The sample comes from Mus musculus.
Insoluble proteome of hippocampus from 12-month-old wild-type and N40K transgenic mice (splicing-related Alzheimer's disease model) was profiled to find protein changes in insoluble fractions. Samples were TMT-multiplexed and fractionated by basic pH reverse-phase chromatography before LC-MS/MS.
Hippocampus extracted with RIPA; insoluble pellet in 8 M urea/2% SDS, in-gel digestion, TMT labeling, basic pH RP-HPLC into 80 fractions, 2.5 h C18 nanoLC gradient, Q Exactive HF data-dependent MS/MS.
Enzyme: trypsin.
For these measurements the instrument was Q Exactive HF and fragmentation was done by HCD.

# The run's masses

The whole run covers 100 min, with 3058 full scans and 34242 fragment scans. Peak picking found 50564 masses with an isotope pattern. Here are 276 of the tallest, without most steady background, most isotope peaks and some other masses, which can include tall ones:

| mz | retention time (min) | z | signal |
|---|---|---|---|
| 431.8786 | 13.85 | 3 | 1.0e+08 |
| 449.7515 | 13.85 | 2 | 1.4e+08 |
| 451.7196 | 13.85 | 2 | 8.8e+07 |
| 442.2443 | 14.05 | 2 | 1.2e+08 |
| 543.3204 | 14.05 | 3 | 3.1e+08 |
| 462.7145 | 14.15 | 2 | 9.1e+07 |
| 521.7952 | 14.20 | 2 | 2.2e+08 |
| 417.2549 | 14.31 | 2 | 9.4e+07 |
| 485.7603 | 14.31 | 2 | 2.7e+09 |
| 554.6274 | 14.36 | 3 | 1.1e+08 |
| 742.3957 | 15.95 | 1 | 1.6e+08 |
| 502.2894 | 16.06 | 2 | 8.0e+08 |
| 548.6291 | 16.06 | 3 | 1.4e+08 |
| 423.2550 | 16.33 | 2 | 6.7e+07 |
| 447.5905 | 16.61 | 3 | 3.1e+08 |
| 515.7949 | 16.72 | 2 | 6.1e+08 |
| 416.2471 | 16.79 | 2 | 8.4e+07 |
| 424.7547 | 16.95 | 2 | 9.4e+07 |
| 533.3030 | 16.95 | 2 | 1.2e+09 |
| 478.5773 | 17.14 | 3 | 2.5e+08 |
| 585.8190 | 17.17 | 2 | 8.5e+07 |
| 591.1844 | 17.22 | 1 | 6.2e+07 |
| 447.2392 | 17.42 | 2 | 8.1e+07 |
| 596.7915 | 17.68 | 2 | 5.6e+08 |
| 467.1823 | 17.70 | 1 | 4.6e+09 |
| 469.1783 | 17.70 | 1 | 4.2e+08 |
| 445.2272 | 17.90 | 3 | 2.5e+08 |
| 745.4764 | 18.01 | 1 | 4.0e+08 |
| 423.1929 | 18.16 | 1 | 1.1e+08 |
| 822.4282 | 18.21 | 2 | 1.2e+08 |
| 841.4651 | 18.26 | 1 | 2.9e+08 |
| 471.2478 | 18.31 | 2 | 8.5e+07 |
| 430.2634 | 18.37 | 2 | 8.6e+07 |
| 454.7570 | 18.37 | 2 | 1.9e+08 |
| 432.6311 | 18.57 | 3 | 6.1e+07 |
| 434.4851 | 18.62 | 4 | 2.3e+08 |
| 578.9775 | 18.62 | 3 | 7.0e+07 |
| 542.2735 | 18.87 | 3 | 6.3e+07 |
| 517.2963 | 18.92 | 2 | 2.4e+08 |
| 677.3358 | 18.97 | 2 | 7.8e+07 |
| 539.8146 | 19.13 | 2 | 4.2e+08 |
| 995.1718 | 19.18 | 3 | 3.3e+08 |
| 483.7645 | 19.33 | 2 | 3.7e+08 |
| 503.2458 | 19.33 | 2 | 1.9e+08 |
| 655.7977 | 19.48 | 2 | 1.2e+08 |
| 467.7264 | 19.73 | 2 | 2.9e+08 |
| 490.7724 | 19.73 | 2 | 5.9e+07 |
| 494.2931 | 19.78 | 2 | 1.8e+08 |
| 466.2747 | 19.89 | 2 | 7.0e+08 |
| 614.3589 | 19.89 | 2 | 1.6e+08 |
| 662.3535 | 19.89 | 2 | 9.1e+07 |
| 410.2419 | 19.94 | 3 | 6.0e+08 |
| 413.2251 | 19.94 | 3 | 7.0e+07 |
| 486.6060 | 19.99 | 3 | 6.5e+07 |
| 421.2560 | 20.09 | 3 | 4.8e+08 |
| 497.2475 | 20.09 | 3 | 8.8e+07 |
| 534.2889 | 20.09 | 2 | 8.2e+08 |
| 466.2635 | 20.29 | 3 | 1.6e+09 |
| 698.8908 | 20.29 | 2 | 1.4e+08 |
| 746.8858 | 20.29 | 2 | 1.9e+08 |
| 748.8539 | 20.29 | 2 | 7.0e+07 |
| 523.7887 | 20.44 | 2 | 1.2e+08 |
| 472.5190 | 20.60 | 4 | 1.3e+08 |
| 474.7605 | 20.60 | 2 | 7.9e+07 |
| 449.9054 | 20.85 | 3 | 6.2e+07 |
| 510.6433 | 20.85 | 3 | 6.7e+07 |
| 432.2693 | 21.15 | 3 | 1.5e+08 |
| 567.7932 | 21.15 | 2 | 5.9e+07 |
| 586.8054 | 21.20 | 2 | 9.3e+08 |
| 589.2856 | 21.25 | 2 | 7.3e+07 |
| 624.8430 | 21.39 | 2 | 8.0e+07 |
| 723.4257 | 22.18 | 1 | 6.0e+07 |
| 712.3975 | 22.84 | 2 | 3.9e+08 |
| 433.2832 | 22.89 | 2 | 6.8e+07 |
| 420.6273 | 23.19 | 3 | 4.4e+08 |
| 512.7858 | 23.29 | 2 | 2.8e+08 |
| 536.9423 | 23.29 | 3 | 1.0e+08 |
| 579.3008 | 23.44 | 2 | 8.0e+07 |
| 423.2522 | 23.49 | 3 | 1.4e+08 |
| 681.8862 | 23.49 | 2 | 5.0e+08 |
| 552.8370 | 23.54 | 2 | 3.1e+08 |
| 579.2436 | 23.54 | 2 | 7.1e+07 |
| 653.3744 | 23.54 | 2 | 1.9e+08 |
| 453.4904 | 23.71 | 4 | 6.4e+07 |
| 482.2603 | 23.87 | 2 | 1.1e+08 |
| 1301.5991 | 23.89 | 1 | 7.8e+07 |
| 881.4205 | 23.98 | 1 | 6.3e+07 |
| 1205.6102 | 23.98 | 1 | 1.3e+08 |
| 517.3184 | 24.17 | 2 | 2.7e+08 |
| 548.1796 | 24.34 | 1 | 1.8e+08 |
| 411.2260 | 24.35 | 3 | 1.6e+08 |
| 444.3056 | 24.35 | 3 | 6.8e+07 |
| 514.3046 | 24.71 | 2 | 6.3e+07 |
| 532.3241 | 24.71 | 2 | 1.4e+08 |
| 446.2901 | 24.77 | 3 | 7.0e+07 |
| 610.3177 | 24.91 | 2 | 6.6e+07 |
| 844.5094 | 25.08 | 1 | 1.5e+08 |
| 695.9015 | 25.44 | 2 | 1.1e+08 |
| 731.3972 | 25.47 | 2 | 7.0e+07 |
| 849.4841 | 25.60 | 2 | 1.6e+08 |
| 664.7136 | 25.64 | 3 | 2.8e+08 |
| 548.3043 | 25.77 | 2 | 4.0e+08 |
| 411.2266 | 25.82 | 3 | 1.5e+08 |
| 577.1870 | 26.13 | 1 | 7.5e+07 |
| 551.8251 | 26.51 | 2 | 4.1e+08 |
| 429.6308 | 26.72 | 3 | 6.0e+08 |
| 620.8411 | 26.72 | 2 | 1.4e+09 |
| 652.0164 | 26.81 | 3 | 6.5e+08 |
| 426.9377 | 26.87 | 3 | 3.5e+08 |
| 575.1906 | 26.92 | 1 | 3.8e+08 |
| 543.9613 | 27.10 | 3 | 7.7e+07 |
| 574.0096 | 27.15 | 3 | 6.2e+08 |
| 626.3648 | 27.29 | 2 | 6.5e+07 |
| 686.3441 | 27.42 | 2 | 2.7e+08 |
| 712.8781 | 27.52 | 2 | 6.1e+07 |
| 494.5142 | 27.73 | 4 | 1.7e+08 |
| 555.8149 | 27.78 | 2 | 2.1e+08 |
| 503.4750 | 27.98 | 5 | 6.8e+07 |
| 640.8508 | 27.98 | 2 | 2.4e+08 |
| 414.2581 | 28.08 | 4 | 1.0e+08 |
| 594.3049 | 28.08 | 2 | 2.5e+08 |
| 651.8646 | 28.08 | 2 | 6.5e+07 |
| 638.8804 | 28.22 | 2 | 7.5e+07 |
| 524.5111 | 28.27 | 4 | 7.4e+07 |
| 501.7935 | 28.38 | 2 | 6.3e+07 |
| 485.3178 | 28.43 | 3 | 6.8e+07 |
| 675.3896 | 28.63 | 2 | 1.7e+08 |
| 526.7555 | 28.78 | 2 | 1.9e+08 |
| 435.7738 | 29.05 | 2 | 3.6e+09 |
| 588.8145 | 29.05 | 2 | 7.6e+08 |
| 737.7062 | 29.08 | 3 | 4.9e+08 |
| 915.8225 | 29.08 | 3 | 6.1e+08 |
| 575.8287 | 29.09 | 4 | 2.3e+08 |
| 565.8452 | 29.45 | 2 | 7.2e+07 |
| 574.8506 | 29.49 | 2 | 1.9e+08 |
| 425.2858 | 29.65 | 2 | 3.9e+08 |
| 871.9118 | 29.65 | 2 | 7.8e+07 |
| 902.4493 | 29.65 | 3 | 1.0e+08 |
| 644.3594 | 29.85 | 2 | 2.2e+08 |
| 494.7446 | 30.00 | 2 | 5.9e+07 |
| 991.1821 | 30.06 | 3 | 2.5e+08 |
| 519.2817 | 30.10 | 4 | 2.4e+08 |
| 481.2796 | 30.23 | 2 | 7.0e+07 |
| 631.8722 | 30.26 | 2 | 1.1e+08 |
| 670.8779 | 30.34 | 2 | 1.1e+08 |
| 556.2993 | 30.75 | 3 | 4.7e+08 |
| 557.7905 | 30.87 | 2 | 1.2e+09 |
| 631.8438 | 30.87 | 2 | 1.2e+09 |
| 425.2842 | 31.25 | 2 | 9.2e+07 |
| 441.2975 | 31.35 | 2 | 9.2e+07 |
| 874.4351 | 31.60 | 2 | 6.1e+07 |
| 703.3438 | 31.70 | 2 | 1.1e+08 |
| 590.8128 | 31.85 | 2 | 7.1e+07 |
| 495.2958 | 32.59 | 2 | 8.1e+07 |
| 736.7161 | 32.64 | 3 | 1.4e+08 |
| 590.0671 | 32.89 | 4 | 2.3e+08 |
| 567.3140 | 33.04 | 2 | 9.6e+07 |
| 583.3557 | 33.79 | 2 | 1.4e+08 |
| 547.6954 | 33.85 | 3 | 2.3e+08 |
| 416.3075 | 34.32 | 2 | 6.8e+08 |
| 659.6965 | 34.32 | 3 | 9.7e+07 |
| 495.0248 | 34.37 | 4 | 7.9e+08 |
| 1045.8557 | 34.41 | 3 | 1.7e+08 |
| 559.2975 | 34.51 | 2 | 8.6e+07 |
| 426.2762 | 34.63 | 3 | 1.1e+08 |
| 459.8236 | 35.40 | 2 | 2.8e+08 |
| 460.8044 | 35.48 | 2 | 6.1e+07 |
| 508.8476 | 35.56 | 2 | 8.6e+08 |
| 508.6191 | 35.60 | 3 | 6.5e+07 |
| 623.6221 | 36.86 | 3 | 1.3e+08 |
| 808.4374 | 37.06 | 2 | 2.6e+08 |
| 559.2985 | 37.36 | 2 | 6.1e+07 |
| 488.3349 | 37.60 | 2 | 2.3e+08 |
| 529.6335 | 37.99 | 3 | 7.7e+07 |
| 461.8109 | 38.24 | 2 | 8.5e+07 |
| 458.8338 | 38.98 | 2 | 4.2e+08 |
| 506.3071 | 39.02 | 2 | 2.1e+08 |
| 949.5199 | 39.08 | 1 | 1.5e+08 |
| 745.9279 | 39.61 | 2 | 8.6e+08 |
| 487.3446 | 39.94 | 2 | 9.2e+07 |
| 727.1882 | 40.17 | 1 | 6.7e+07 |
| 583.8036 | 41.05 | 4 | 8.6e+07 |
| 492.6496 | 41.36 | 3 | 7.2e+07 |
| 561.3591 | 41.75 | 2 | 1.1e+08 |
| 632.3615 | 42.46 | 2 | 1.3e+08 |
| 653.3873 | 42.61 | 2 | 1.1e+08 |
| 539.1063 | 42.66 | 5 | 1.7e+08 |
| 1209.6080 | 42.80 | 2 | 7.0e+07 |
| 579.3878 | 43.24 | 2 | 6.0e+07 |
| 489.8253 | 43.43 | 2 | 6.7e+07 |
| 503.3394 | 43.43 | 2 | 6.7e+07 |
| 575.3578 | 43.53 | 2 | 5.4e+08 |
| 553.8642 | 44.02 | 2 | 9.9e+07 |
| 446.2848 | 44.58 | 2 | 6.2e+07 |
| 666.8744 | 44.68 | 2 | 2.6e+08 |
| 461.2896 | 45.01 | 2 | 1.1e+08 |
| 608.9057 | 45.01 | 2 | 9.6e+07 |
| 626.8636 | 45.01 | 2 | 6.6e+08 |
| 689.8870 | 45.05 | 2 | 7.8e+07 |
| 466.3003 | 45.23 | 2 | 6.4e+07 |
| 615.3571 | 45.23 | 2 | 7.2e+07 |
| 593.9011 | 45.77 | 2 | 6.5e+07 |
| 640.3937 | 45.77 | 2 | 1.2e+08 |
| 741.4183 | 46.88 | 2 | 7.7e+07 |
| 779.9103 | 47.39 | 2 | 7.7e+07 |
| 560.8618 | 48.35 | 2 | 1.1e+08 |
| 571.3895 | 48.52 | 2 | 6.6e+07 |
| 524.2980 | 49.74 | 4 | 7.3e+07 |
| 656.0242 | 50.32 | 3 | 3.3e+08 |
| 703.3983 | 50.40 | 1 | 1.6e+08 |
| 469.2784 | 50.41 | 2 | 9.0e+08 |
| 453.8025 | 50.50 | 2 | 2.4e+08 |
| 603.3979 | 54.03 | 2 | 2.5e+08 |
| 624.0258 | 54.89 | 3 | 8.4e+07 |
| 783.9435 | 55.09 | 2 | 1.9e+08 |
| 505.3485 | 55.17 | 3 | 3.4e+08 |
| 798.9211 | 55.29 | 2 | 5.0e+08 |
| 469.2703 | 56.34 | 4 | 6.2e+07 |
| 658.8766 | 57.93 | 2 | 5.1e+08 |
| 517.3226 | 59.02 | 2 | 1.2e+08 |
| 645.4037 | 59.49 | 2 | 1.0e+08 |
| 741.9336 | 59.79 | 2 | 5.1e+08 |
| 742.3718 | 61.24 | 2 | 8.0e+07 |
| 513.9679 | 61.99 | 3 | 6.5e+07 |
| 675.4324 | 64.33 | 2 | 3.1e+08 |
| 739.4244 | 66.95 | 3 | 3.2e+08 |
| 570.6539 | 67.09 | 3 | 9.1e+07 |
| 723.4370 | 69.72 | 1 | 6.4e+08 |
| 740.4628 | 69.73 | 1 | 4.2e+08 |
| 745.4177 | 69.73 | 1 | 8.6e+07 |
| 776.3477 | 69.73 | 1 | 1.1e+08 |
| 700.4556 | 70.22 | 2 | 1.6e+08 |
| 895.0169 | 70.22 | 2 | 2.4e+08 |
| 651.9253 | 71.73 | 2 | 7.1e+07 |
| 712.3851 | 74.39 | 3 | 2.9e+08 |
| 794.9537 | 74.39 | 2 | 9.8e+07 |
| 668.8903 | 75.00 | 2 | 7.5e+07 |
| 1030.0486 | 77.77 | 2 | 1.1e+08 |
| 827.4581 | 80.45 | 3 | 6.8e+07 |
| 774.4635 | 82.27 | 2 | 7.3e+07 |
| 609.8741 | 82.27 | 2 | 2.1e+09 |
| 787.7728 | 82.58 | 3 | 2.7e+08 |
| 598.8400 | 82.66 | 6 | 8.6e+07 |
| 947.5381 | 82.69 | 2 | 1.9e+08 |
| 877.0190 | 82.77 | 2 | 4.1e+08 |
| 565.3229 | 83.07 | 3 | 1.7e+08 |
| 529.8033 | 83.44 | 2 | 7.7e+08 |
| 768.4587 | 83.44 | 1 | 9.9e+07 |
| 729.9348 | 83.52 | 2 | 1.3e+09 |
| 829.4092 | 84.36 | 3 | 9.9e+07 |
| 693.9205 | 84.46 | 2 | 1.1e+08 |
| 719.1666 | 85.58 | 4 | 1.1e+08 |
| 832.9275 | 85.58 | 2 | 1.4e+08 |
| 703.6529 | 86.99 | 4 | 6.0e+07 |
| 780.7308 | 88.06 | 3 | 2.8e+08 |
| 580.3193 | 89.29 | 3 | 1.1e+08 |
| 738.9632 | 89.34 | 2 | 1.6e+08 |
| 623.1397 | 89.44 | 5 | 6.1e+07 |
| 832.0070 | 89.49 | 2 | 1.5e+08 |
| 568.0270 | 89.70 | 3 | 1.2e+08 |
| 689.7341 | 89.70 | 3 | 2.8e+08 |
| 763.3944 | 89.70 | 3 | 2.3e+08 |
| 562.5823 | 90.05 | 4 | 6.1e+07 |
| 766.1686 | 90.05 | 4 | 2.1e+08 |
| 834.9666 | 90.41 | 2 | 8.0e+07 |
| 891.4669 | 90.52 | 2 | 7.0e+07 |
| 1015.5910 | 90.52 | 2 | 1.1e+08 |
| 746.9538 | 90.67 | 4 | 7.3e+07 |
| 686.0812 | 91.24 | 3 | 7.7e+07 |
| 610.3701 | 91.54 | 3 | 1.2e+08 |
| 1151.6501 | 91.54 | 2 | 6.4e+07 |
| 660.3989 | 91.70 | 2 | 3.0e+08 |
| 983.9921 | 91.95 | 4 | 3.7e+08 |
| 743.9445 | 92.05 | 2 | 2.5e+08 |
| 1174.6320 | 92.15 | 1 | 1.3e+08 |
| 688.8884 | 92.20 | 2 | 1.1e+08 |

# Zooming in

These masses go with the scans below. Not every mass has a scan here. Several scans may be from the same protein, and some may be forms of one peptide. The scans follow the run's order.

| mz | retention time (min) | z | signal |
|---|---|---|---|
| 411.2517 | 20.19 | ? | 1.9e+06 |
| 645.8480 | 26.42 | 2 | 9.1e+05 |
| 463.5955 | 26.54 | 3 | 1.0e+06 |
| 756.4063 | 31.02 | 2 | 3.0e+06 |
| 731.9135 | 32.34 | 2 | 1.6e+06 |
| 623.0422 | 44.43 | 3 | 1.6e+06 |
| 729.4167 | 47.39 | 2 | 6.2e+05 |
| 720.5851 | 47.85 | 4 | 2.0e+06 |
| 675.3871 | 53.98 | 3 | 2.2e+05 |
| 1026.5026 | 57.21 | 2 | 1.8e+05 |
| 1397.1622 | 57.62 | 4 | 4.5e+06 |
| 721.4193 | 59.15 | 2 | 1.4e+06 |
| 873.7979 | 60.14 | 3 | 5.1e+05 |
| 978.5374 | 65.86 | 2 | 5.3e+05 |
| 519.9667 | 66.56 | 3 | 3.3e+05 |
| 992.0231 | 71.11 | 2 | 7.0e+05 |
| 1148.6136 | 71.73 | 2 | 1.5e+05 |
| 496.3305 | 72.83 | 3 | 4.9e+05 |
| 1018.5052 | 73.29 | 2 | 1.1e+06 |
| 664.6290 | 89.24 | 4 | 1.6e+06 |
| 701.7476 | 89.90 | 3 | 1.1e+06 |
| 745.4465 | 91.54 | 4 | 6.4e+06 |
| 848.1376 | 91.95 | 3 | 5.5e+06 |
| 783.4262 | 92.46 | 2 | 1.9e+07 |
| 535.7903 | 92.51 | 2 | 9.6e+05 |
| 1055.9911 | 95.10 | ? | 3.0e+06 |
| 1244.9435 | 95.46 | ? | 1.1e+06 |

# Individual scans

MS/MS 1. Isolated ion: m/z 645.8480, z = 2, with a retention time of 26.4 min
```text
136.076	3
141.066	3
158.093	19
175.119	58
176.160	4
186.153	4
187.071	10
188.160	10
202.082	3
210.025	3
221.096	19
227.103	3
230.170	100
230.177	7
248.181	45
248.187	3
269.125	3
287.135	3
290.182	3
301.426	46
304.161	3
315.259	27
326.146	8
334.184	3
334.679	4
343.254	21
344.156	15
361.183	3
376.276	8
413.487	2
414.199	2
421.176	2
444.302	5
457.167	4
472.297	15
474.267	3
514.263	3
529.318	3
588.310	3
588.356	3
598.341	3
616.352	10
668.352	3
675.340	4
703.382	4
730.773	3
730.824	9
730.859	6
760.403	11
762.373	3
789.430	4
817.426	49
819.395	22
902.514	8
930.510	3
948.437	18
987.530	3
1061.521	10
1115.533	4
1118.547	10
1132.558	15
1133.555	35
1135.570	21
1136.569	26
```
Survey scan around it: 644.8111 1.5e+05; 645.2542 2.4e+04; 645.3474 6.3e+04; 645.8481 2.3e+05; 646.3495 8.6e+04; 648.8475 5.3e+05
Ranking:
#1 (tmt)-LEGSSGGIGER: 0.99
From: PAX3- and PAX7-binding protein 1 (Paxbp1, P58501)
Interpreted peaks: y1-NH3 (158.09), y1 (175.12), EG internal (187.07), SGG internal (202.08), intact tag (230.17), y2-NH3 (287.14), y2 (304.16), a1 (315.26), b1 (343.25), y3-NH3 (344.16), y3 (361.18), a2 (444.30), b2 (472.30), y4 (474.27), y5-NH3 (514.26), b3 (529.32), y6 (588.31), a4 (588.36), b4-H2O (598.34), b4 (616.35), y7 (675.34), b5 (703.38), b6 (760.40), y8 (762.37), a7 (789.43), b7 (817.43), y9 (819.40), a8 (902.51), b8 (930.51), y10 (948.44), b9 (987.53)

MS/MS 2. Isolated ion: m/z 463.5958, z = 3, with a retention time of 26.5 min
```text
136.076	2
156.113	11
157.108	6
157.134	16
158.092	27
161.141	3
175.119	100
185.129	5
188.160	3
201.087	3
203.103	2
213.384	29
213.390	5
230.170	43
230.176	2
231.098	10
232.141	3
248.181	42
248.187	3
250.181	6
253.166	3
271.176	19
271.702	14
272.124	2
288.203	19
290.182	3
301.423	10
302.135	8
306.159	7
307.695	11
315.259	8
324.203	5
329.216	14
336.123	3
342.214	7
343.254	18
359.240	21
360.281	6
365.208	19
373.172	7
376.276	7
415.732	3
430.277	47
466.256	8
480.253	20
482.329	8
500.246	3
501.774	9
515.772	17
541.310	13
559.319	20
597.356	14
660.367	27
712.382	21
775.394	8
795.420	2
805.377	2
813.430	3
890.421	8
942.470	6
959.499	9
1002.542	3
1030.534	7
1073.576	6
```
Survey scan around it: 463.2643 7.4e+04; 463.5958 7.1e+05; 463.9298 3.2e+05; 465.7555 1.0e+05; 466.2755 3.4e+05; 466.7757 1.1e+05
Ranking:
#1 (tmt)-LRDDTEAAIR: 0.99
From: Neurofilament medium polypeptide (Nefm, P08553)
Interpreted peaks: y1-H2O (157.11), AI-CO internal (157.13), y1-NH3 (158.09), y1 (175.12), AI internal (185.13), EA internal (201.09), TE-CO internal (203.10), intact tag (230.17), TE internal (231.10), b2^2+ (250.18), y2-NH3 (271.18), EAA internal (272.12), y2 (288.20), TEA internal (302.14), b3^2+ (307.70), a1 (315.26), y3-NH3 (342.21), b1 (343.25), y3 (359.24), b4^2+ (365.21), TEAA internal (373.17), b5^2+ (415.73), y4 (430.28), b6^2+ (480.25), b2-NH3 (482.33), b7^2+ (515.77), y5-H2O (541.31), y5 (559.32), b3-NH3 (597.36), y6 (660.37), b4-NH3 (712.38), y7 (775.39), b5-NH3 (813.43), y8 (890.42), b6-NH3 (942.47), b6 (959.50), a7 (1002.54), b7 (1030.53)

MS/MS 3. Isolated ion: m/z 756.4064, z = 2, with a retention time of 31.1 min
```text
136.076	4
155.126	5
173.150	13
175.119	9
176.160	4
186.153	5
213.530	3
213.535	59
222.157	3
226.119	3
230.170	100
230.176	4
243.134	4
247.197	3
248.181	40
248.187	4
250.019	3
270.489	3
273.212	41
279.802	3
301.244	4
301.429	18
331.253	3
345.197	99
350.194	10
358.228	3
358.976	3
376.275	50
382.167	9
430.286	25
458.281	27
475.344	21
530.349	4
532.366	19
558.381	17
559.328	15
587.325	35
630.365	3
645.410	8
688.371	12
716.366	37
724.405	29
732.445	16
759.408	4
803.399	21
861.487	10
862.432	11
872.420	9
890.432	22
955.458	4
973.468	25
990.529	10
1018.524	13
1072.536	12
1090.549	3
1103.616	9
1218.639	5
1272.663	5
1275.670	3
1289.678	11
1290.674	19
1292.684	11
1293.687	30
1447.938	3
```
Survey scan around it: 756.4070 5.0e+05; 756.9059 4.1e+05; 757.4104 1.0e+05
Ranking:
#1 (tmt)-DIEESSM(ox)VK(tmt): 0.99
From: Neurofilament medium polypeptide (Nefm, P08553)
Interpreted peaks: intact tag (230.17), b1 (345.20), y1 (376.28), a2 (430.29), b2 (458.28), y2 (475.34), y3-CH4SO (558.38), a3 (559.33), b3 (587.33), y4-CH4SO (645.41), a4 (688.37), b4 (716.37), prec-CH4SO^2+ (724.41), y5-CH4SO (732.45), b5 (803.40), y6-CH4SO (861.49), a6 (862.43), b6-H2O (872.42), b6 (890.43), b7-CH4SO (973.47), y7-CH4SO (990.53), b8-CH4SO (1072.54), y8-CH4SO (1103.62)

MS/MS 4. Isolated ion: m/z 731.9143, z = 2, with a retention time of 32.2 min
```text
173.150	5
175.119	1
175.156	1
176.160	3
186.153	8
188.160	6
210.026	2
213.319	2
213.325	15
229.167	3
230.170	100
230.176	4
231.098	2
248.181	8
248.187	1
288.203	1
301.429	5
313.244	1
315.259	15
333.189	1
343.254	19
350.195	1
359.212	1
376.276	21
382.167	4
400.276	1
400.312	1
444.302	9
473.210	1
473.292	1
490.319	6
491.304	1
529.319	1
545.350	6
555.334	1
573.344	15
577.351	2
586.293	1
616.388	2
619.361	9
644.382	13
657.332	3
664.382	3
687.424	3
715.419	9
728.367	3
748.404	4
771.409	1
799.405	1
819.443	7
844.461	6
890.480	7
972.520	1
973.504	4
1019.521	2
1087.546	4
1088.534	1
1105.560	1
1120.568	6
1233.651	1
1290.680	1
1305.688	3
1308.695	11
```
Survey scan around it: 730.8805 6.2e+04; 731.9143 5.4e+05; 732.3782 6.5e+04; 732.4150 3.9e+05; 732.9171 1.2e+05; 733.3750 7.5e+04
Ranking:
#1 (tmt)-LTEAAEQ(deam)NK(tmt): 0.80
#2 (tmt)-LTEAAEQN(deam)K(tmt): 0.20
These differ only in where the modification sits.
From: Neurofilament medium polypeptide (Nefm, P08553)
Interpreted peaks under the best match: intact tag (230.17), TE internal (231.10), a1 (315.26), b1 (343.25), y1 (376.28), b2 (444.30), y2-NH3 (473.29), y2 (490.32), a3 (545.35), b3-H2O (555.33), b3 (573.34), a4 (616.39), y3 (619.36), b4 (644.38), a5 (687.42), b5 (715.42), y4 (748.40), y5 (819.44), b6 (844.46), y6 (890.48), b7 (973.50), y7 (1019.52), b8 (1087.55), y8 (1120.57)

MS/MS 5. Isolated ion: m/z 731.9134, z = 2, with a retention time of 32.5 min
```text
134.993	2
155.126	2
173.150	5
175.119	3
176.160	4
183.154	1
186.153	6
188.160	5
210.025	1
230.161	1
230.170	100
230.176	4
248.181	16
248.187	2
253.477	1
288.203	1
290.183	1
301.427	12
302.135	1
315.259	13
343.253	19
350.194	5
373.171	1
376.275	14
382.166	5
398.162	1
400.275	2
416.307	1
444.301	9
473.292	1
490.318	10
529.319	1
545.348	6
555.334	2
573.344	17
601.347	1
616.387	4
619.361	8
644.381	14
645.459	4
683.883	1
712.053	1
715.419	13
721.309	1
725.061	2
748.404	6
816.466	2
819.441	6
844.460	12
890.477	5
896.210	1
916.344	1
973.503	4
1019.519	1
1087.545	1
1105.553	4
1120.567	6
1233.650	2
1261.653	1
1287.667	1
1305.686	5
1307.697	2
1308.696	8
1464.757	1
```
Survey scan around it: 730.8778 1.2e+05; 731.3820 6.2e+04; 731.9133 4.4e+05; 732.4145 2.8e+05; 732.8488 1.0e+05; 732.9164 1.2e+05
Ranking:
#1 (tmt)-LTEAAEQ(deam)NK(tmt): 0.99
From: Neurofilament medium polypeptide (Nefm, P08553)
Interpreted peaks: intact tag (230.17), TEA internal (302.14), a1 (315.26), b1 (343.25), TEAA internal (373.17), y1 (376.28), a2 (416.31), b2 (444.30), y2-NH3 (473.29), y2 (490.32), a3 (545.35), b3-H2O (555.33), b3 (573.34), y3-H2O (601.35), a4 (616.39), y3 (619.36), b4 (644.38), b5 (715.42), y4 (748.40), a6 (816.47), y5 (819.44), b6 (844.46), y6 (890.48), b7 (973.50), y7 (1019.52), b8 (1087.55), y8 (1120.57)

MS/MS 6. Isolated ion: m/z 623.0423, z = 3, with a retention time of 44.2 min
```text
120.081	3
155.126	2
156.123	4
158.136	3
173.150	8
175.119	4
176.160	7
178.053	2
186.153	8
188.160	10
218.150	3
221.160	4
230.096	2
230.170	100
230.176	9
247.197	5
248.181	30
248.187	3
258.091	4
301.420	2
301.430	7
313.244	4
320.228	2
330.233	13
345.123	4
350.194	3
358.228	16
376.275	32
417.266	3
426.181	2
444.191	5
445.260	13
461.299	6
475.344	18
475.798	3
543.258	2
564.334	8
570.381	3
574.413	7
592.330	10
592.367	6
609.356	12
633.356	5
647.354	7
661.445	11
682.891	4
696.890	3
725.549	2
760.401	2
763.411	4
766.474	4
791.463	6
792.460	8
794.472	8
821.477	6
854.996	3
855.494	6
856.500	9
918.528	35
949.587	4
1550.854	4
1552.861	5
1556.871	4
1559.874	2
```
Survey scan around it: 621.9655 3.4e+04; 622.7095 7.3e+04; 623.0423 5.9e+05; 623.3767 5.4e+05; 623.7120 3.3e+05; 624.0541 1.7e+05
Ranking:
#1 (tmt)-QSFK(tmt)PC(cam)SVVK(tmt): 0.99
From: Stabilizer of axonemal microtubules 2 (Saxo2, Q8BQB6)
Interpreted peaks: F immonium (120.08), intact tag (230.17), a1 (330.23), PC(cam)S internal (345.12), b1 (358.23), y1 (376.28), a2 (417.27), PC(cam)SV internal (444.19), b2 (445.26), y2 (475.34), PC(cam)SVV internal (543.26), a3 (564.33), y3 (574.41), b3 (592.33), SFK(tmt) internal (592.37), b7^2+ (647.35), y4 (661.45), b8^2+ (696.89), y5 (821.48), y6 (918.53), b4 (949.59)

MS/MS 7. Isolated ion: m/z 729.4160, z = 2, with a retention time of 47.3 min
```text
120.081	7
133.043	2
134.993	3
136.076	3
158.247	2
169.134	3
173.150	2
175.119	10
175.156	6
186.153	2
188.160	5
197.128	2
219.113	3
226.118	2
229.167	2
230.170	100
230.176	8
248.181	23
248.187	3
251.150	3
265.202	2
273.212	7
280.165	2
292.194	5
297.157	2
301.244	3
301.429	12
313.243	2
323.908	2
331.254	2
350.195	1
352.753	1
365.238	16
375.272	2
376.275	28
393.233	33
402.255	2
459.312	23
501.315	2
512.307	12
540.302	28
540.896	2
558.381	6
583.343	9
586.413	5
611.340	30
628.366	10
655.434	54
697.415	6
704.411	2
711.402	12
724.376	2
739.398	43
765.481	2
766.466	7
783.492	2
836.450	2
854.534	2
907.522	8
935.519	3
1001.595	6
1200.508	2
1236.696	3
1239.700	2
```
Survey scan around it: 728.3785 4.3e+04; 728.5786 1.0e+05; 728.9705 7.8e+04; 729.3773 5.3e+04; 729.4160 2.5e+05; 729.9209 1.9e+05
Ranking:
#1 (tmt)-YFAQPVM(ox)K(tmt): 0.99
From: a variant or close relative of Regulatory-associated protein of mTOR (Rptor, Q8K4Q0)
Interpreted peaks: F immonium (120.08), Y immonium (136.08), intact tag (230.17), AQP internal (297.16), a1 (365.24), y1 (376.28), b1 (393.23), y2-CH4SO (459.31), a2 (512.31), b2 (540.30), y3-CH4SO (558.38), a3 (583.34), b3 (611.34), y4-CH4SO (655.43), prec-CH4SO^2+ (697.42), a4 (711.40), b4 (739.40), y5-CH4SO (783.49), b5 (836.45), y6-CH4SO (854.53), a6 (907.52), b6 (935.52), y7-CH4SO (1001.60)

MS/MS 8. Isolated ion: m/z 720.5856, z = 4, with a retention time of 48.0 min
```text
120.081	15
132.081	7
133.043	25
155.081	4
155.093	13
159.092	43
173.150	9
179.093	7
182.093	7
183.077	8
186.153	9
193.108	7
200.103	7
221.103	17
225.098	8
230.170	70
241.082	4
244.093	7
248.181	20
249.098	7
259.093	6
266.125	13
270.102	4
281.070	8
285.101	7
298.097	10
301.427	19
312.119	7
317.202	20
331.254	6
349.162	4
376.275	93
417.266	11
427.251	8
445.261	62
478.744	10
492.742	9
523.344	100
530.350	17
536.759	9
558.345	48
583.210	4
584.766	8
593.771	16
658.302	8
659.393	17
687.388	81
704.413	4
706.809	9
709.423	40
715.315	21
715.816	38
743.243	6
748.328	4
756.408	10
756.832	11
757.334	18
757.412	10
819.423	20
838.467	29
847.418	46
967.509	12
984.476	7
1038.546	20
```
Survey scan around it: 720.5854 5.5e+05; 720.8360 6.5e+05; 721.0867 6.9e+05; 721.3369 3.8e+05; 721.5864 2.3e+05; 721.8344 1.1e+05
Ranking:
#1 (tmt)-SQLEC(cam)HSDQ(deam)NM(ox)HQAEEWFK(tmt): 0.50
#2 (tmt)-SQLEC(cam)HSDQN(deam)M(ox)HQAEEWFK(tmt): 0.40
These differ only in where the modification sits.
From: Neurofilament medium polypeptide (Nefm, P08553)
Interpreted peaks under the best match: F immonium (120.08), C(cam) immonium (133.04), W immonium (159.09), QA internal (200.10), HS internal (225.10), intact tag (230.17), EE-H2O internal (241.08), Q(deam)N internal (244.09), EE internal (259.09), HQ internal (266.13), C(cam)H-CO internal (270.10), M(ox)H internal (285.10), C(cam)H internal (298.10), b1 (317.20), y1 (376.28), a2 (417.27), b2-H2O (427.25), b2 (445.26), b6^2+ (492.74), y2 (523.34), a3 (530.35), b3 (558.35), b8-H2O^2+ (584.77), b8^2+ (593.77), a4 (659.39), b4 (687.39), y3 (709.42), b10^2+ (715.32), a5 (819.42), y4 (838.47), b5 (847.42), y5 (967.51), b6 (984.48), y6 (1038.55)

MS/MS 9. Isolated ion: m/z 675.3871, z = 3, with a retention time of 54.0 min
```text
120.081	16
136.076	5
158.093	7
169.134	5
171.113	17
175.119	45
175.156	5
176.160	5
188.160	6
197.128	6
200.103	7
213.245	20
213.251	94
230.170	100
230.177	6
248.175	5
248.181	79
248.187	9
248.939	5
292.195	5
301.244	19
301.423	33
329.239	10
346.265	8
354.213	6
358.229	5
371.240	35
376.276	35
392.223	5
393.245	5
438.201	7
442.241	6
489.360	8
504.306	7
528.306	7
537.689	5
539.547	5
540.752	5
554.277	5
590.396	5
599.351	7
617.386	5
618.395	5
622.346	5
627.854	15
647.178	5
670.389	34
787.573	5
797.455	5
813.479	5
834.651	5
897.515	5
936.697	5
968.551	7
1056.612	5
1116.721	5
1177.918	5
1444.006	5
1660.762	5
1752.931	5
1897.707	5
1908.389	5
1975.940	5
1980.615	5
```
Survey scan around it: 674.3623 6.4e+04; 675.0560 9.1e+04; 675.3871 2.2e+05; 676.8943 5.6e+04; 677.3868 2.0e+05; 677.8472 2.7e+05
Ranking:
#1 (tmt)-QRVAELEAQVAVEPVR as its M+1 isotope: 0.99
From: Isoform 2 of Homer protein homolog 3 (Homer3, Q99JP6-2) (or a close relative)
Interpreted peaks: y1-NH3 (158.09), y1 (175.12), intact tag (230.17), y3-NH3 (354.21), b1 (358.23), y3 (371.24), b7^2+ (528.31), y5 (599.35), b9^2+ (627.85), y6 (670.39), b5 (813.48), y8 (897.52), y9 (968.55)

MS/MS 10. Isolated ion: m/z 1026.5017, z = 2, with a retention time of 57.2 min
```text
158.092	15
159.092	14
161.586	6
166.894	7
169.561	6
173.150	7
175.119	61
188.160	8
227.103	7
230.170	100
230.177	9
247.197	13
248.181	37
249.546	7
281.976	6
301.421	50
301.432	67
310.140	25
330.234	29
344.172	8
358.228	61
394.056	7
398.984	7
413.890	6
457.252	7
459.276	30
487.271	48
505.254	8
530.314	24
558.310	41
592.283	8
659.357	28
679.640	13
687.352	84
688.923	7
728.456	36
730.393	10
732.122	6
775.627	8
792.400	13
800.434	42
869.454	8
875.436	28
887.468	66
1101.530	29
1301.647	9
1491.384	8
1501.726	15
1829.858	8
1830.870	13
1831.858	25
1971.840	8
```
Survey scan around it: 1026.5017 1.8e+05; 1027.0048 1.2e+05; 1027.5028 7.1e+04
Ranking:
#1 (tmt)-QEAELSPEM(ox)ISSGSWR: 0.99
From: Phenylalanine--tRNA ligase alpha subunit (Farsa, Q8C0C7)
Interpreted peaks: y1-NH3 (158.09), W immonium (159.09), y1 (175.12), PE internal (227.10), intact tag (230.17), a1 (330.23), y2-NH3 (344.17), b1 (358.23), a2 (459.28), b2 (487.27), y4 (505.25), a3 (530.31), b3 (558.31), y5 (592.28), a4 (659.36), b4 (687.35), y7 (792.40), b5 (800.43), b6-H2O (869.45), y8-CH4SO (875.44), b6 (887.47), y10-CH4SO (1101.53), y12-CH4SO (1301.65), y14-CH4SO (1501.73)

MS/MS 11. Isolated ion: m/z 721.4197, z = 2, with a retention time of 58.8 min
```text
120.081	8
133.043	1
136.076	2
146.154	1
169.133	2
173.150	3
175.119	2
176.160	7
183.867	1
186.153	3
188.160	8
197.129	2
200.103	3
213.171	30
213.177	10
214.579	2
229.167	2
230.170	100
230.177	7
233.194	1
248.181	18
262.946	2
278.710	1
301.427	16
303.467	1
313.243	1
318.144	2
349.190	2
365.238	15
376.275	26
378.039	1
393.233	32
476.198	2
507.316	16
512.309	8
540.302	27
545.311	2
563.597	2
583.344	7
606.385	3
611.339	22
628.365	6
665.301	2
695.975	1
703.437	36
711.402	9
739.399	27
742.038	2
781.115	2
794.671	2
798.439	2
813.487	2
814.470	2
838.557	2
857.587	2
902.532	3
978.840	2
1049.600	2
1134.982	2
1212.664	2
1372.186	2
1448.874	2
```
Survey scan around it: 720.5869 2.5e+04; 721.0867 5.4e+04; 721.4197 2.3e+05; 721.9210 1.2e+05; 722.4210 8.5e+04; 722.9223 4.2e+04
Against scan 7, this peptide measures about 15.99 Da lighter. Recurring here: that scan's b1, b2, b3, b4 and y1.
Ranking:
#1 (tmt)-YFAQPVMK(tmt): 0.99
From: a variant or close relative of Regulatory-associated protein of mTOR (Rptor, Q8K4Q0)
Interpreted peaks: F immonium (120.08), Y immonium (136.08), PV-CO internal (169.13), PV internal (197.13), AQ internal (200.10), intact tag (230.17), a1 (365.24), y1 (376.28), b1 (393.23), y2 (507.32), a2 (512.31), b2 (540.30), a3 (583.34), y3 (606.39), b3 (611.34), y4 (703.44), a4 (711.40), b4 (739.40), y5-NH3 (814.47), y6 (902.53), y7 (1049.60)

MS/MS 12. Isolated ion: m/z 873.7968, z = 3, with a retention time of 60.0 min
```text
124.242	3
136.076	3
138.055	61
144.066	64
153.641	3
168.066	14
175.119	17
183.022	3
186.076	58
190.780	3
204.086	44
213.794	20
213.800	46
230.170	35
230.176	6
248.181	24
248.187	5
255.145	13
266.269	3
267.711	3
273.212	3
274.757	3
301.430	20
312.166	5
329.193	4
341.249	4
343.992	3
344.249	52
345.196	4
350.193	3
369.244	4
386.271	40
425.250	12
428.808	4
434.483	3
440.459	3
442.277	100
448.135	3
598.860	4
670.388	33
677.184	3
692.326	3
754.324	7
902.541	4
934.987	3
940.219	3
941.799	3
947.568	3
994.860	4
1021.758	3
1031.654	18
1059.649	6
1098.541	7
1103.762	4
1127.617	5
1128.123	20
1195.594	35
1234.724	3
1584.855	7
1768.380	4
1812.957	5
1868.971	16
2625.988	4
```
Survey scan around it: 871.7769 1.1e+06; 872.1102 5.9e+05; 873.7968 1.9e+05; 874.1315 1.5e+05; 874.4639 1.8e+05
Ranking: unidentified

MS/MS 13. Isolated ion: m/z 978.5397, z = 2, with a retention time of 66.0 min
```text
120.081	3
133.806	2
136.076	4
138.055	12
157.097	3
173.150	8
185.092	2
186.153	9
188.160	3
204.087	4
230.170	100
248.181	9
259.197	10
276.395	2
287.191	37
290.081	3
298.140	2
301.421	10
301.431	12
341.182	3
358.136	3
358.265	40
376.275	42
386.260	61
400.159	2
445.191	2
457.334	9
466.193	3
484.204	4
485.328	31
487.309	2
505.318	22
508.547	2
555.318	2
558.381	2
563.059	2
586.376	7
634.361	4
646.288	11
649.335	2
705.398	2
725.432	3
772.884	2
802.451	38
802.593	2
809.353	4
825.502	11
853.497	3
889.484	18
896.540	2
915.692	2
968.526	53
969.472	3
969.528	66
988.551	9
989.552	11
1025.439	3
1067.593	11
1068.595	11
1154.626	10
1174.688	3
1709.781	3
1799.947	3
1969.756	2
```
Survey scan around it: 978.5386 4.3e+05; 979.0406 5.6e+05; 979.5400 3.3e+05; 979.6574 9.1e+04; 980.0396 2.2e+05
Ranking:
#1 (tmt)-GVVTN(-nh3)GLDVSPAEEK(tmt): 0.70
From: Neurofilament medium polypeptide (Nefm, P08553), if the peptide is right
Interpreted peaks: SP-CO internal (157.10), SP internal (185.09), intact tag (230.17), a1 (259.20), b1 (287.19), VTN(-nh3) internal (298.14), a2 (358.27), y1 (376.28), b2 (386.26), a3 (457.33), b3 (485.33), y2-H2O (487.31), y2 (505.32), a4 (558.38), b4 (586.38), y3 (634.36), y4 (705.40), y5 (802.45), a7 (825.50), b7 (853.50), y6 (889.48), b8 (968.53), prec-H2O^2+ (969.53), y7 (988.55), y7 iso1 (989.55), b9 (1067.59), b9 iso1 (1068.60), b10 (1154.63)

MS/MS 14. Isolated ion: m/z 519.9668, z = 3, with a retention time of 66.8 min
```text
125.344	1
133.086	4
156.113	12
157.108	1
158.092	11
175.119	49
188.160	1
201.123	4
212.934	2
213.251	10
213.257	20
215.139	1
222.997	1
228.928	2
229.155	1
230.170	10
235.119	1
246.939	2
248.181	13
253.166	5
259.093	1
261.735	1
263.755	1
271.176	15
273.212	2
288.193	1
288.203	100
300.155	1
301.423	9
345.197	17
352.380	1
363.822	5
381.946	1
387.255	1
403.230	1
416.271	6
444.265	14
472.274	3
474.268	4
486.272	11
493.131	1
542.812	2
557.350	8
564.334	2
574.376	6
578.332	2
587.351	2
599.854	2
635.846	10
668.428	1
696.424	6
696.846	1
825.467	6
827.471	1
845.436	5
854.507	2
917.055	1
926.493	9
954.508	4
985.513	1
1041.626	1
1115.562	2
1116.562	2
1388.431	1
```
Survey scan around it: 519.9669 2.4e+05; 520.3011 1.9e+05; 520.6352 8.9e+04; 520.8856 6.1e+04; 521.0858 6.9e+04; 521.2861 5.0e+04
Ranking:
#1 (tmt)-DVLREELADLR: 0.99
From: Leucine-rich repeat flightless-interacting protein 2 (Lrrfip2, A0A668KLE1)
Interpreted peaks: y1-H2O (157.11), y1-NH3 (158.09), y1 (175.12), intact tag (230.17), EE internal (259.09), y2-NH3 (271.18), y2 (288.20), LAD internal (300.16), b1 (345.20), y3 (403.23), a2 (416.27), b2 (444.27), y4 (474.27), b6^2+ (486.27), b7^2+ (542.81), b3 (557.35), b8^2+ (578.33), y5 (587.35), b9^2+ (635.85), b4-NH3 (696.42), b5-NH3 (825.47), y7 (845.44), b6-NH3 (954.51)

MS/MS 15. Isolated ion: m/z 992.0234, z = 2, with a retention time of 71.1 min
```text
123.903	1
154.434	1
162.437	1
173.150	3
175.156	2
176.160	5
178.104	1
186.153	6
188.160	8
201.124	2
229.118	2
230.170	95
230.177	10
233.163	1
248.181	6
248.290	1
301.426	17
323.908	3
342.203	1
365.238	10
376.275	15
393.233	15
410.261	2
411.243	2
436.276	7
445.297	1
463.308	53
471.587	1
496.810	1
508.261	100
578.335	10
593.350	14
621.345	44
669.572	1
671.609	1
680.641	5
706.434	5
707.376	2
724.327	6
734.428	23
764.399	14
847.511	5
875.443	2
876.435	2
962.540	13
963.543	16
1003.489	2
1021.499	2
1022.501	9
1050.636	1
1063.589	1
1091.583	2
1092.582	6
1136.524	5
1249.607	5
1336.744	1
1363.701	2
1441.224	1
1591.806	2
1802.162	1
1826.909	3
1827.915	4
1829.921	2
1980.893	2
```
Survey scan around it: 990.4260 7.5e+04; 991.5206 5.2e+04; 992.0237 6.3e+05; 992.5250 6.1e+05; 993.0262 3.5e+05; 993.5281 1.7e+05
Ranking:
#1 (tmt)-YDLILDEQGEDSK(tmt): 0.99
From: Peptidyl-prolyl cis-trans isomerase-like 4 (Ppil4, Q9CXG3)
Interpreted peaks: DL-CO internal (201.12), DL internal (229.12), intact tag (230.17), DLI internal (342.20), a1 (365.24), y1 (376.28), b1 (393.23), y2-H2O (445.30), y2 (463.31), b2 (508.26), y3 (578.34), a3 (593.35), b3 (621.35), a4 (706.43), y4 (707.38), b4 (734.43), y5 (764.40), b5 (847.51), b6 (962.54), b6 iso1 (963.54), y7-H2O (1003.49), y7 (1021.50), a7 (1063.59), b7 (1091.58), y8 (1136.52), y9 (1249.61)

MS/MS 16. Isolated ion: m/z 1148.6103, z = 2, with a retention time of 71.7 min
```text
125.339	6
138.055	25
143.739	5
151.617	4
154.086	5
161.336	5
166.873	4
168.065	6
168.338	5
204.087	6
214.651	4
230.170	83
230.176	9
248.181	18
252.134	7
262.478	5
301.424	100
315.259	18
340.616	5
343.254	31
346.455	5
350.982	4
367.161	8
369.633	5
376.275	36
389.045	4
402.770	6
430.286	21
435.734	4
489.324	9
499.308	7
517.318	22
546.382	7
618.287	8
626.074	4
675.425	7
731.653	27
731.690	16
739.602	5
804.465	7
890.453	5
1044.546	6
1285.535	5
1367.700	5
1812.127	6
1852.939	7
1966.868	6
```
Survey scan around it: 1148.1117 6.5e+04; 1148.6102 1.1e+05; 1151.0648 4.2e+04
Ranking:
#1 (tmt)-ISSPPGPPGDLEDEEGLK(tmt) as its M+1 isotope: 0.90
From: GRB10-interacting GYF protein 1 (Gigyf1, Q99MR1)
Interpreted peaks: intact tag (230.17), PPG internal (252.13), a1 (315.26), b1 (343.25), PPGD internal (367.16), y1 (376.28), b2 (430.29), a3 (489.32), b3-H2O (499.31), b3 (517.32), y3 (546.38), y4 (675.43), y5 (804.47)

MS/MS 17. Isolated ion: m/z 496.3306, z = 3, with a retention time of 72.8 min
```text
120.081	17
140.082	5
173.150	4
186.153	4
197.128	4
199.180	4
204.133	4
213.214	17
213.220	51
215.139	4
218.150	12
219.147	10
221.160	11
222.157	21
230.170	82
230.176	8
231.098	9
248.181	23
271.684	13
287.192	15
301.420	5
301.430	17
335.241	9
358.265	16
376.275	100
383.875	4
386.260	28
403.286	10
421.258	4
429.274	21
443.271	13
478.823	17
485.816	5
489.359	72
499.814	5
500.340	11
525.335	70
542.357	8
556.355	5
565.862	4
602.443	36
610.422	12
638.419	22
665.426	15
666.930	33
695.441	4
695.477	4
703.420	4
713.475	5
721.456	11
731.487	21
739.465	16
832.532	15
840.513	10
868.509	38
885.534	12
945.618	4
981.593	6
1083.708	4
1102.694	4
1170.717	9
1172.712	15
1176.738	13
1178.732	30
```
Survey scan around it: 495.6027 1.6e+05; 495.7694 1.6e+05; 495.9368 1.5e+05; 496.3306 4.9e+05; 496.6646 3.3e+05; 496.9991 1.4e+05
Ranking:
#1 (tmt)-GVRLTELLK(tmt): 0.99
From: ATP synthase F(1) complex subunit alpha, mitochondrial (Atp5f1a, Q03265)
Interpreted peaks: LT-H2O internal (197.13), LT internal (215.14), intact tag (230.17), TE internal (231.10), b3^2+ (271.68), b1 (287.19), a2 (358.27), y1 (376.28), b2 (386.26), b6^2+ (443.27), y2 (489.36), b7^2+ (499.81), b3-NH3 (525.34), b3 (542.36), b8^2+ (556.36), y3 (602.44), b4-NH3 (638.42), y4-H2O (713.48), y4 (731.49), b5-NH3 (739.47), y5 (832.53), b6-NH3 (868.51), b6 (885.53), y6 (945.62), b7-NH3 (981.59), y7-H2O (1083.71)

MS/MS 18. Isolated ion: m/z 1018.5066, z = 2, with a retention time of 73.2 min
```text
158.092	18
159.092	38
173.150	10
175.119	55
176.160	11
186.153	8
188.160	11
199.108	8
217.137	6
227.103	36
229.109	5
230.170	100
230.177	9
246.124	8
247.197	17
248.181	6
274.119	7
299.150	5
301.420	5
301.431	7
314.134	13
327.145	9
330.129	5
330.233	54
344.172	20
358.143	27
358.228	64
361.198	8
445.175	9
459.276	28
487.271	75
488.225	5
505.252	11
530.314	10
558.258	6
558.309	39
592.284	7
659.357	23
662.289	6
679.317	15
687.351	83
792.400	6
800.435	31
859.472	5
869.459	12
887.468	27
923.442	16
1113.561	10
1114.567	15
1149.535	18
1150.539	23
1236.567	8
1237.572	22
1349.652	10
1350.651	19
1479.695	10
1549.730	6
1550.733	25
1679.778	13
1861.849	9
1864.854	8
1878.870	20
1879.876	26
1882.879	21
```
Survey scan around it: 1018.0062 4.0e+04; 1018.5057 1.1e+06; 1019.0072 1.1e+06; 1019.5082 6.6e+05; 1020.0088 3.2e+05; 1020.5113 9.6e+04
Relative to scan 10, the neutral mass is about 15.99 Da lighter. Recurring here: scan 10's b3, b4, b5, b6, y1, y4, y5 and y7.
Ranking:
#1 (tmt)-QEAELSPEMISSGSWR: 0.99
From: Phenylalanine--tRNA ligase alpha subunit (Farsa, Q8C0C7)
Interpreted peaks: y1-NH3 (158.09), W immonium (159.09), y1 (175.12), PE-CO internal (199.11), PE internal (227.10), intact tag (230.17), SW-CO internal (246.12), SW internal (274.12), SPE internal (314.13), EAE internal (330.13), a1 (330.23), y2-NH3 (344.17), PEM internal (358.14), b1 (358.23), y2 (361.20), SPEM internal (445.18), a2 (459.28), b2 (487.27), y4-NH3 (488.23), y4 (505.25), a3 (530.31), PEMIS internal (558.26), b3 (558.31), y5 (592.28), a4 (659.36), y6-NH3 (662.29), y6 (679.32), b4 (687.35), y7 (792.40), b5 (800.44), a6 (859.47), b6-H2O (869.46), b6 (887.47), y8 (923.44), b8 (1113.56), y10 (1149.54), y10 iso1 (1150.54), y11 (1236.57), y12 (1349.65), y14 (1549.73)

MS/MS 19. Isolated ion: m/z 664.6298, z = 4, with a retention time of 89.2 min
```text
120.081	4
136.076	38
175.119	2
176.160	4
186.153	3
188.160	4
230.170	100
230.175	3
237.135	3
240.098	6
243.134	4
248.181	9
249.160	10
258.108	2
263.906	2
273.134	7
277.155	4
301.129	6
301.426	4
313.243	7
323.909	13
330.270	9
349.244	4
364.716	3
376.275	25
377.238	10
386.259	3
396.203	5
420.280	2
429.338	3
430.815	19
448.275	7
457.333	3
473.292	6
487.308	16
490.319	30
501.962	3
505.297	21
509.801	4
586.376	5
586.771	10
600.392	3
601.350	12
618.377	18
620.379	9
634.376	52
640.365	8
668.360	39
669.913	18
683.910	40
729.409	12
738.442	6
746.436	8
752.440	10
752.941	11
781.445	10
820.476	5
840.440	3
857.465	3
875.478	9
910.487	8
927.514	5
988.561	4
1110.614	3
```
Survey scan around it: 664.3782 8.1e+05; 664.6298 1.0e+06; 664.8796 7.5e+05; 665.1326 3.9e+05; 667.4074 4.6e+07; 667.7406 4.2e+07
Ranking:
#1 (tmt)-FAGYIEK(tmt)VHYLEQQNK(tmt) as its M+1 isotope: 0.99
From: Neurofilament medium polypeptide (Nefm, P08553)
Interpreted peaks: F immonium (120.08), Y immonium (136.08), intact tag (230.17), VH internal (237.14), EQ-H2O internal (240.10), IE internal (243.13), YI-CO internal (249.16), EQ internal (258.11), HY-CO internal (273.13), YI internal (277.16), HY internal (301.13), a1 (349.24), y1 (376.28), b1 (377.24), a2 (420.28), K(tmt)V-CO internal (429.34), b2 (448.28), K(tmt)V internal (457.33), y2-NH3 (473.29), EK(tmt) internal (487.31), y2 (490.32), b9^3+ (501.96), b3 (505.30), EK(tmt)V internal (586.38), IEK(tmt) internal (600.39), y3-NH3 (601.35), y3 (618.38), b7^2+ (634.38), a4 (640.37), b4 (668.36), b8^2+ (683.91), y4-NH3 (729.41), y4 (746.44), b9^2+ (752.44), b9^2+ iso1 (752.94), b5 (781.45), y5-H2O (857.47), y5 (875.48), b6 (910.49), y6 (988.56)

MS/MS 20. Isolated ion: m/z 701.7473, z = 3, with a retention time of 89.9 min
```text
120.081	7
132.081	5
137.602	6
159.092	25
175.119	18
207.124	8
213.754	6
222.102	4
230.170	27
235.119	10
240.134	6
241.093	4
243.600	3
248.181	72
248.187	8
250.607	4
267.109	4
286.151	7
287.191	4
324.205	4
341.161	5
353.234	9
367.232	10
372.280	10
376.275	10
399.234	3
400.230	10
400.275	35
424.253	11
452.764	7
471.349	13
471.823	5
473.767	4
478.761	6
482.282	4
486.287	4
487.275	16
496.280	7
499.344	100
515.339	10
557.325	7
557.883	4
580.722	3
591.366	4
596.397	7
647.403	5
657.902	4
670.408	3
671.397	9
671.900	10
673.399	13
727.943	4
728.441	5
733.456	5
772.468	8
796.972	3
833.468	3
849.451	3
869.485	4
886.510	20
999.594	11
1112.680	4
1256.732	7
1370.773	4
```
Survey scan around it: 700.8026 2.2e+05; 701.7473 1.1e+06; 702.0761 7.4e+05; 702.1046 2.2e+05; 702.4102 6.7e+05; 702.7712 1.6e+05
Ranking:
#1 (tmt)-GLVPHNGSLINVGSLLQR: 0.99
From: Cell cycle and apoptosis regulator protein 2 (Ccar2, Q8VDP4)
Interpreted peaks: y1 (175.12), PH-CO internal (207.12), intact tag (230.17), PH internal (235.12), y2-NH3 (286.15), b1 (287.19), b5^2+ (367.23), a2 (372.28), y3-NH3 (399.23), b2 (400.28), b6^2+ (424.25), b7^2+ (452.76), a3 (471.35), b8-H2O^2+ (487.28), b8^2+ (496.28), b3 (499.34), b4 (596.40), y6 (673.40), b5 (733.46), y7 (772.47), y8-NH3 (869.49), y8 (886.51), y9 (999.59), y10 (1112.68), y12 (1256.73), y13 (1370.77)

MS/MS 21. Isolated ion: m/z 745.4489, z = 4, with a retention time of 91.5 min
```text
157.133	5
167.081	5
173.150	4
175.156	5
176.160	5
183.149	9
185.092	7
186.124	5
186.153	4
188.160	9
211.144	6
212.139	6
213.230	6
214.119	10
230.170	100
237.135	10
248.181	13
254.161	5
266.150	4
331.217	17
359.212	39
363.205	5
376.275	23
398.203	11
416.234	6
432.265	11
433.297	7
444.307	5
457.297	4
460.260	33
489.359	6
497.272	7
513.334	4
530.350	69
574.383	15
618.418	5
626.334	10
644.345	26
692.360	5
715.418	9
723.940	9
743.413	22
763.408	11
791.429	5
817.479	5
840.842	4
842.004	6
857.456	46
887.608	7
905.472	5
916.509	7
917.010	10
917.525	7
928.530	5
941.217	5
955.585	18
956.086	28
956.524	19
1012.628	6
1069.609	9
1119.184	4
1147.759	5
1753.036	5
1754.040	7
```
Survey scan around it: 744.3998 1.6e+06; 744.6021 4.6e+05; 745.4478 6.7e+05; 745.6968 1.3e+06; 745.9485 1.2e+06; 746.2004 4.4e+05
Ranking:
#1 (tmt)-ETPSVNVIPLPRPSDFIK(tmt)PGK(tmt): 0.99
From: Mast cell protease 4 (Mcpt4, Q3UN88)
Interpreted peaks: PS-H2O internal (167.08), IP-CO internal (183.15), PS internal (185.09), VN-CO internal (186.12), IP internal (211.14), VN internal (214.12), intact tag (230.17), PR internal (254.16), a1 (331.22), b1 (359.21), y1 (376.28), PSVN internal (398.20), a2 (432.27), y2 (433.30), y4^2+ (444.31), b2 (460.26), PSVNV internal (497.27), y3 (530.35), y6^2+ (574.38), FIK(tmt) internal (618.42), b4-H2O (626.33), b4 (644.35), a5 (715.42), y9^2+ (723.94), b5 (743.41), y11-NH3^2+ (842.00), b6 (857.46), y4 (887.61), b15^2+ (916.51), b15^2+ iso1 (917.01), PSDFIK(tmt) internal (917.53), a7 (928.53), y13^2+ (955.59), y13^2+ iso1 (956.09), b7 (956.52), b8 (1069.61), y6 (1147.76)

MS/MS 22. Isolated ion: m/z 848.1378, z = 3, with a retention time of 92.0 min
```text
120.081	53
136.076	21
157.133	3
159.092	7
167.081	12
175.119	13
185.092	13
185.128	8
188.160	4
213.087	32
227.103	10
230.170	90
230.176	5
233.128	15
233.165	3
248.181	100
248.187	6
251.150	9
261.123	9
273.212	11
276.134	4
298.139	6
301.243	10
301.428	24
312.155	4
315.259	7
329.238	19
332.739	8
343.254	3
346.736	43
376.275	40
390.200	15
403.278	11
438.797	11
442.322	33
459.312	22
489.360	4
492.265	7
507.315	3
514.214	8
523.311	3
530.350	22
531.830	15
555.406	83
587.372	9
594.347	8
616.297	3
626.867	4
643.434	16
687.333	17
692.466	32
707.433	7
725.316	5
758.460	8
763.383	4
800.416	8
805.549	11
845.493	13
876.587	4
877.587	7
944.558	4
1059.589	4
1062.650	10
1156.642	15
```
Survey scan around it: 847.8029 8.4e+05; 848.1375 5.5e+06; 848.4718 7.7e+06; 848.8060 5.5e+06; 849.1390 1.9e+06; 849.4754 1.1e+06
Ranking:
#1 (tmt)-VLLHLAADPYPDVSDLAM(ox)K(tmt): 0.99
From: Regulatory-associated protein of mTOR (Rptor, Q8K4Q0)
Interpreted peaks: Y immonium (136.08), intact tag (230.17), a1 (301.24), PDV internal (312.16), b1 (329.24), b4^2+ (346.74), y1 (376.28), b5^2+ (403.28), b6^2+ (438.80), b2 (442.32), y2-CH4SO (459.31), PDVSD internal (514.21), y2 (523.31), y3-CH4SO (530.35), b8^2+ (531.83), b3 (555.41), y3 (594.35), y4-CH4SO (643.43), b4 (692.47), y4 (707.43), y5-CH4SO (758.46), b5 (805.55), y6-CH4SO (845.49), b6 (876.59), y7-CH4SO (944.56), y8-CH4SO (1059.59), b8 (1062.65), y9-CH4SO (1156.64)

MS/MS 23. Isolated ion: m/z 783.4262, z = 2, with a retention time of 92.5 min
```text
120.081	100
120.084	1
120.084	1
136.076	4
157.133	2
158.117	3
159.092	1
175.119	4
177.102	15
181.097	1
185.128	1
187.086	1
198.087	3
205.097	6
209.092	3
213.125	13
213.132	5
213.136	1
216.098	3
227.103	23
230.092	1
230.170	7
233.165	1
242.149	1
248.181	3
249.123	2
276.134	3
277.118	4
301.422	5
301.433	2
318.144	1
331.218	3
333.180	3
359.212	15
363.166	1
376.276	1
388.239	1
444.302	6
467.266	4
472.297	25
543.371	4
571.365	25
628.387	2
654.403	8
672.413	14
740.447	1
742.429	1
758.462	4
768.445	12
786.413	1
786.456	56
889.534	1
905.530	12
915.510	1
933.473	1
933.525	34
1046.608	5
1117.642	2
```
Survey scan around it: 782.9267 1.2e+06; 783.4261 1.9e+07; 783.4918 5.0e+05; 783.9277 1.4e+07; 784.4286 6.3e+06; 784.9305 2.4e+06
Ranking:
#1 (tmt)-EIVTNFLAGFEP: 0.99
From: ATP synthase F(1) complex subunit alpha, mitochondrial (Atp5f1a, Q03265)
Interpreted peaks: F immonium (120.08), LA-CO internal (157.13), GF-CO internal (177.10), LA internal (185.13), TN-H2O internal (198.09), GF internal (205.10), TN internal (216.10), y2-H2O (227.10), intact tag (230.17), LAG internal (242.15), FE-CO internal (249.12), AGF internal (276.13), FE internal (277.12), a1 (331.22), b1 (359.21), TNF internal (363.17), a2 (444.30), b2 (472.30), a3 (543.37), b3 (571.37), b4-H2O (654.40), b4 (672.41), a5 (758.46), b5-H2O (768.45), b5 (786.46), a6 (905.53), b6-H2O (915.51), b6 (933.53), b7 (1046.61), b8 (1117.64)

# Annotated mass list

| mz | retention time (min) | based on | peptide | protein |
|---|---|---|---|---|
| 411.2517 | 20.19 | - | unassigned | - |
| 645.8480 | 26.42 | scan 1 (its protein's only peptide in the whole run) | (tmt)-LEGSSGGIGER | Paxbp1 (rests on one peptide) |
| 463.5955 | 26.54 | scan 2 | (tmt)-LRDDTEAAIR | Nefm |
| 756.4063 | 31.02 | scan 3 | (tmt)-DIEESSM(ox)VK(tmt) | Nefm |
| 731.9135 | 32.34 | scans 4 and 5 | (tmt)-LTEAAEQ(deam)NK(tmt) | Nefm |
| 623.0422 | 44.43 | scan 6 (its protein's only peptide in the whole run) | (tmt)-QSFK(tmt)PC(cam)SVVK(tmt) | Saxo2 (rests on one peptide) |
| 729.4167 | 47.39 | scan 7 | (tmt)-YFAQPVM(ox)K(tmt) | a variant or close relative of Rptor |
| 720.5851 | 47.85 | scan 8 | (tmt)-SQLEC(cam)HSDQ(deam)NM(ox)HQAEEWFK(tmt) (site uncertain) | Nefm |
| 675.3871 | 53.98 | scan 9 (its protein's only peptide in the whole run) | (tmt)-QRVAELEAQVAVEPVR as its M+1 isotope | Homer3 (or a close relative) (rests on one peptide) |
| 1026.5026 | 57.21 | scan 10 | (tmt)-QEAELSPEM(ox)ISSGSWR | Farsa |
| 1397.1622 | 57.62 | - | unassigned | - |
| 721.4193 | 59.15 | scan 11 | (tmt)-YFAQPVMK(tmt) | a variant or close relative of Rptor |
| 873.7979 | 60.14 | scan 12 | unassigned | - |
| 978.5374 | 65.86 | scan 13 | (tmt)-GVVTN(-nh3)GLDVSPAEEK(tmt) (uncertain) | Nefm, if the peptide is right |
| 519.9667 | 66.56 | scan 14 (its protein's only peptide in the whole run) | (tmt)-DVLREELADLR | Lrrfip2 (rests on one peptide) |
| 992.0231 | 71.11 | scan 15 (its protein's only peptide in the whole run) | (tmt)-YDLILDEQGEDSK(tmt) | Ppil4 (rests on one peptide) |
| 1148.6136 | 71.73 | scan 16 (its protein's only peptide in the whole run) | (tmt)-ISSPPGPPGDLEDEEGLK(tmt) as its M+1 isotope | Gigyf1 (rests on one peptide) |
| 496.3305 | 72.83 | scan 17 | (tmt)-GVRLTELLK(tmt) | Atp5f1a |
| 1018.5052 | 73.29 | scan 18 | (tmt)-QEAELSPEMISSGSWR | Farsa |
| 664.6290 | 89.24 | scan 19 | (tmt)-FAGYIEK(tmt)VHYLEQQNK(tmt) as its M+1 isotope | Nefm |
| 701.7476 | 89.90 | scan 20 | (tmt)-GLVPHNGSLINVGSLLQR | Ccar2 |
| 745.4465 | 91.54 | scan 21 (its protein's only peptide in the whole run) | (tmt)-ETPSVNVIPLPRPSDFIK(tmt)PGK(tmt) | Mcpt4 (rests on one peptide) |
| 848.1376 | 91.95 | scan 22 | (tmt)-VLLHLAADPYPDVSDLAM(ox)K(tmt) | Rptor |
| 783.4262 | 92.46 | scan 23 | (tmt)-EIVTNFLAGFEP | Atp5f1a |
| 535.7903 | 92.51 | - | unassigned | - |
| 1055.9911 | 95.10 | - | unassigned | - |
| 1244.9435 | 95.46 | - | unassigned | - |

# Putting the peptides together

- Scans 2, 3, 4, 5, 8 and 19: 5 peptides of Neurofilament medium polypeptide (Nefm, P08553). These scans cover residues 110-125, 193-202, 207-215, 273-291 and 297-305 of its 848 residues. Scan 13 may belong here too.
- Scans 7, 11 and 22: 2 peptides of Regulatory-associated protein of mTOR (Rptor, Q8K4Q0) or of its close relatives.
- Scans 17 and 23: 2 peptides of ATP synthase F(1) complex subunit alpha, mitochondrial (Atp5f1a, Q03265). These scans cover residues 464-472 and 542-553 of its 553 residues.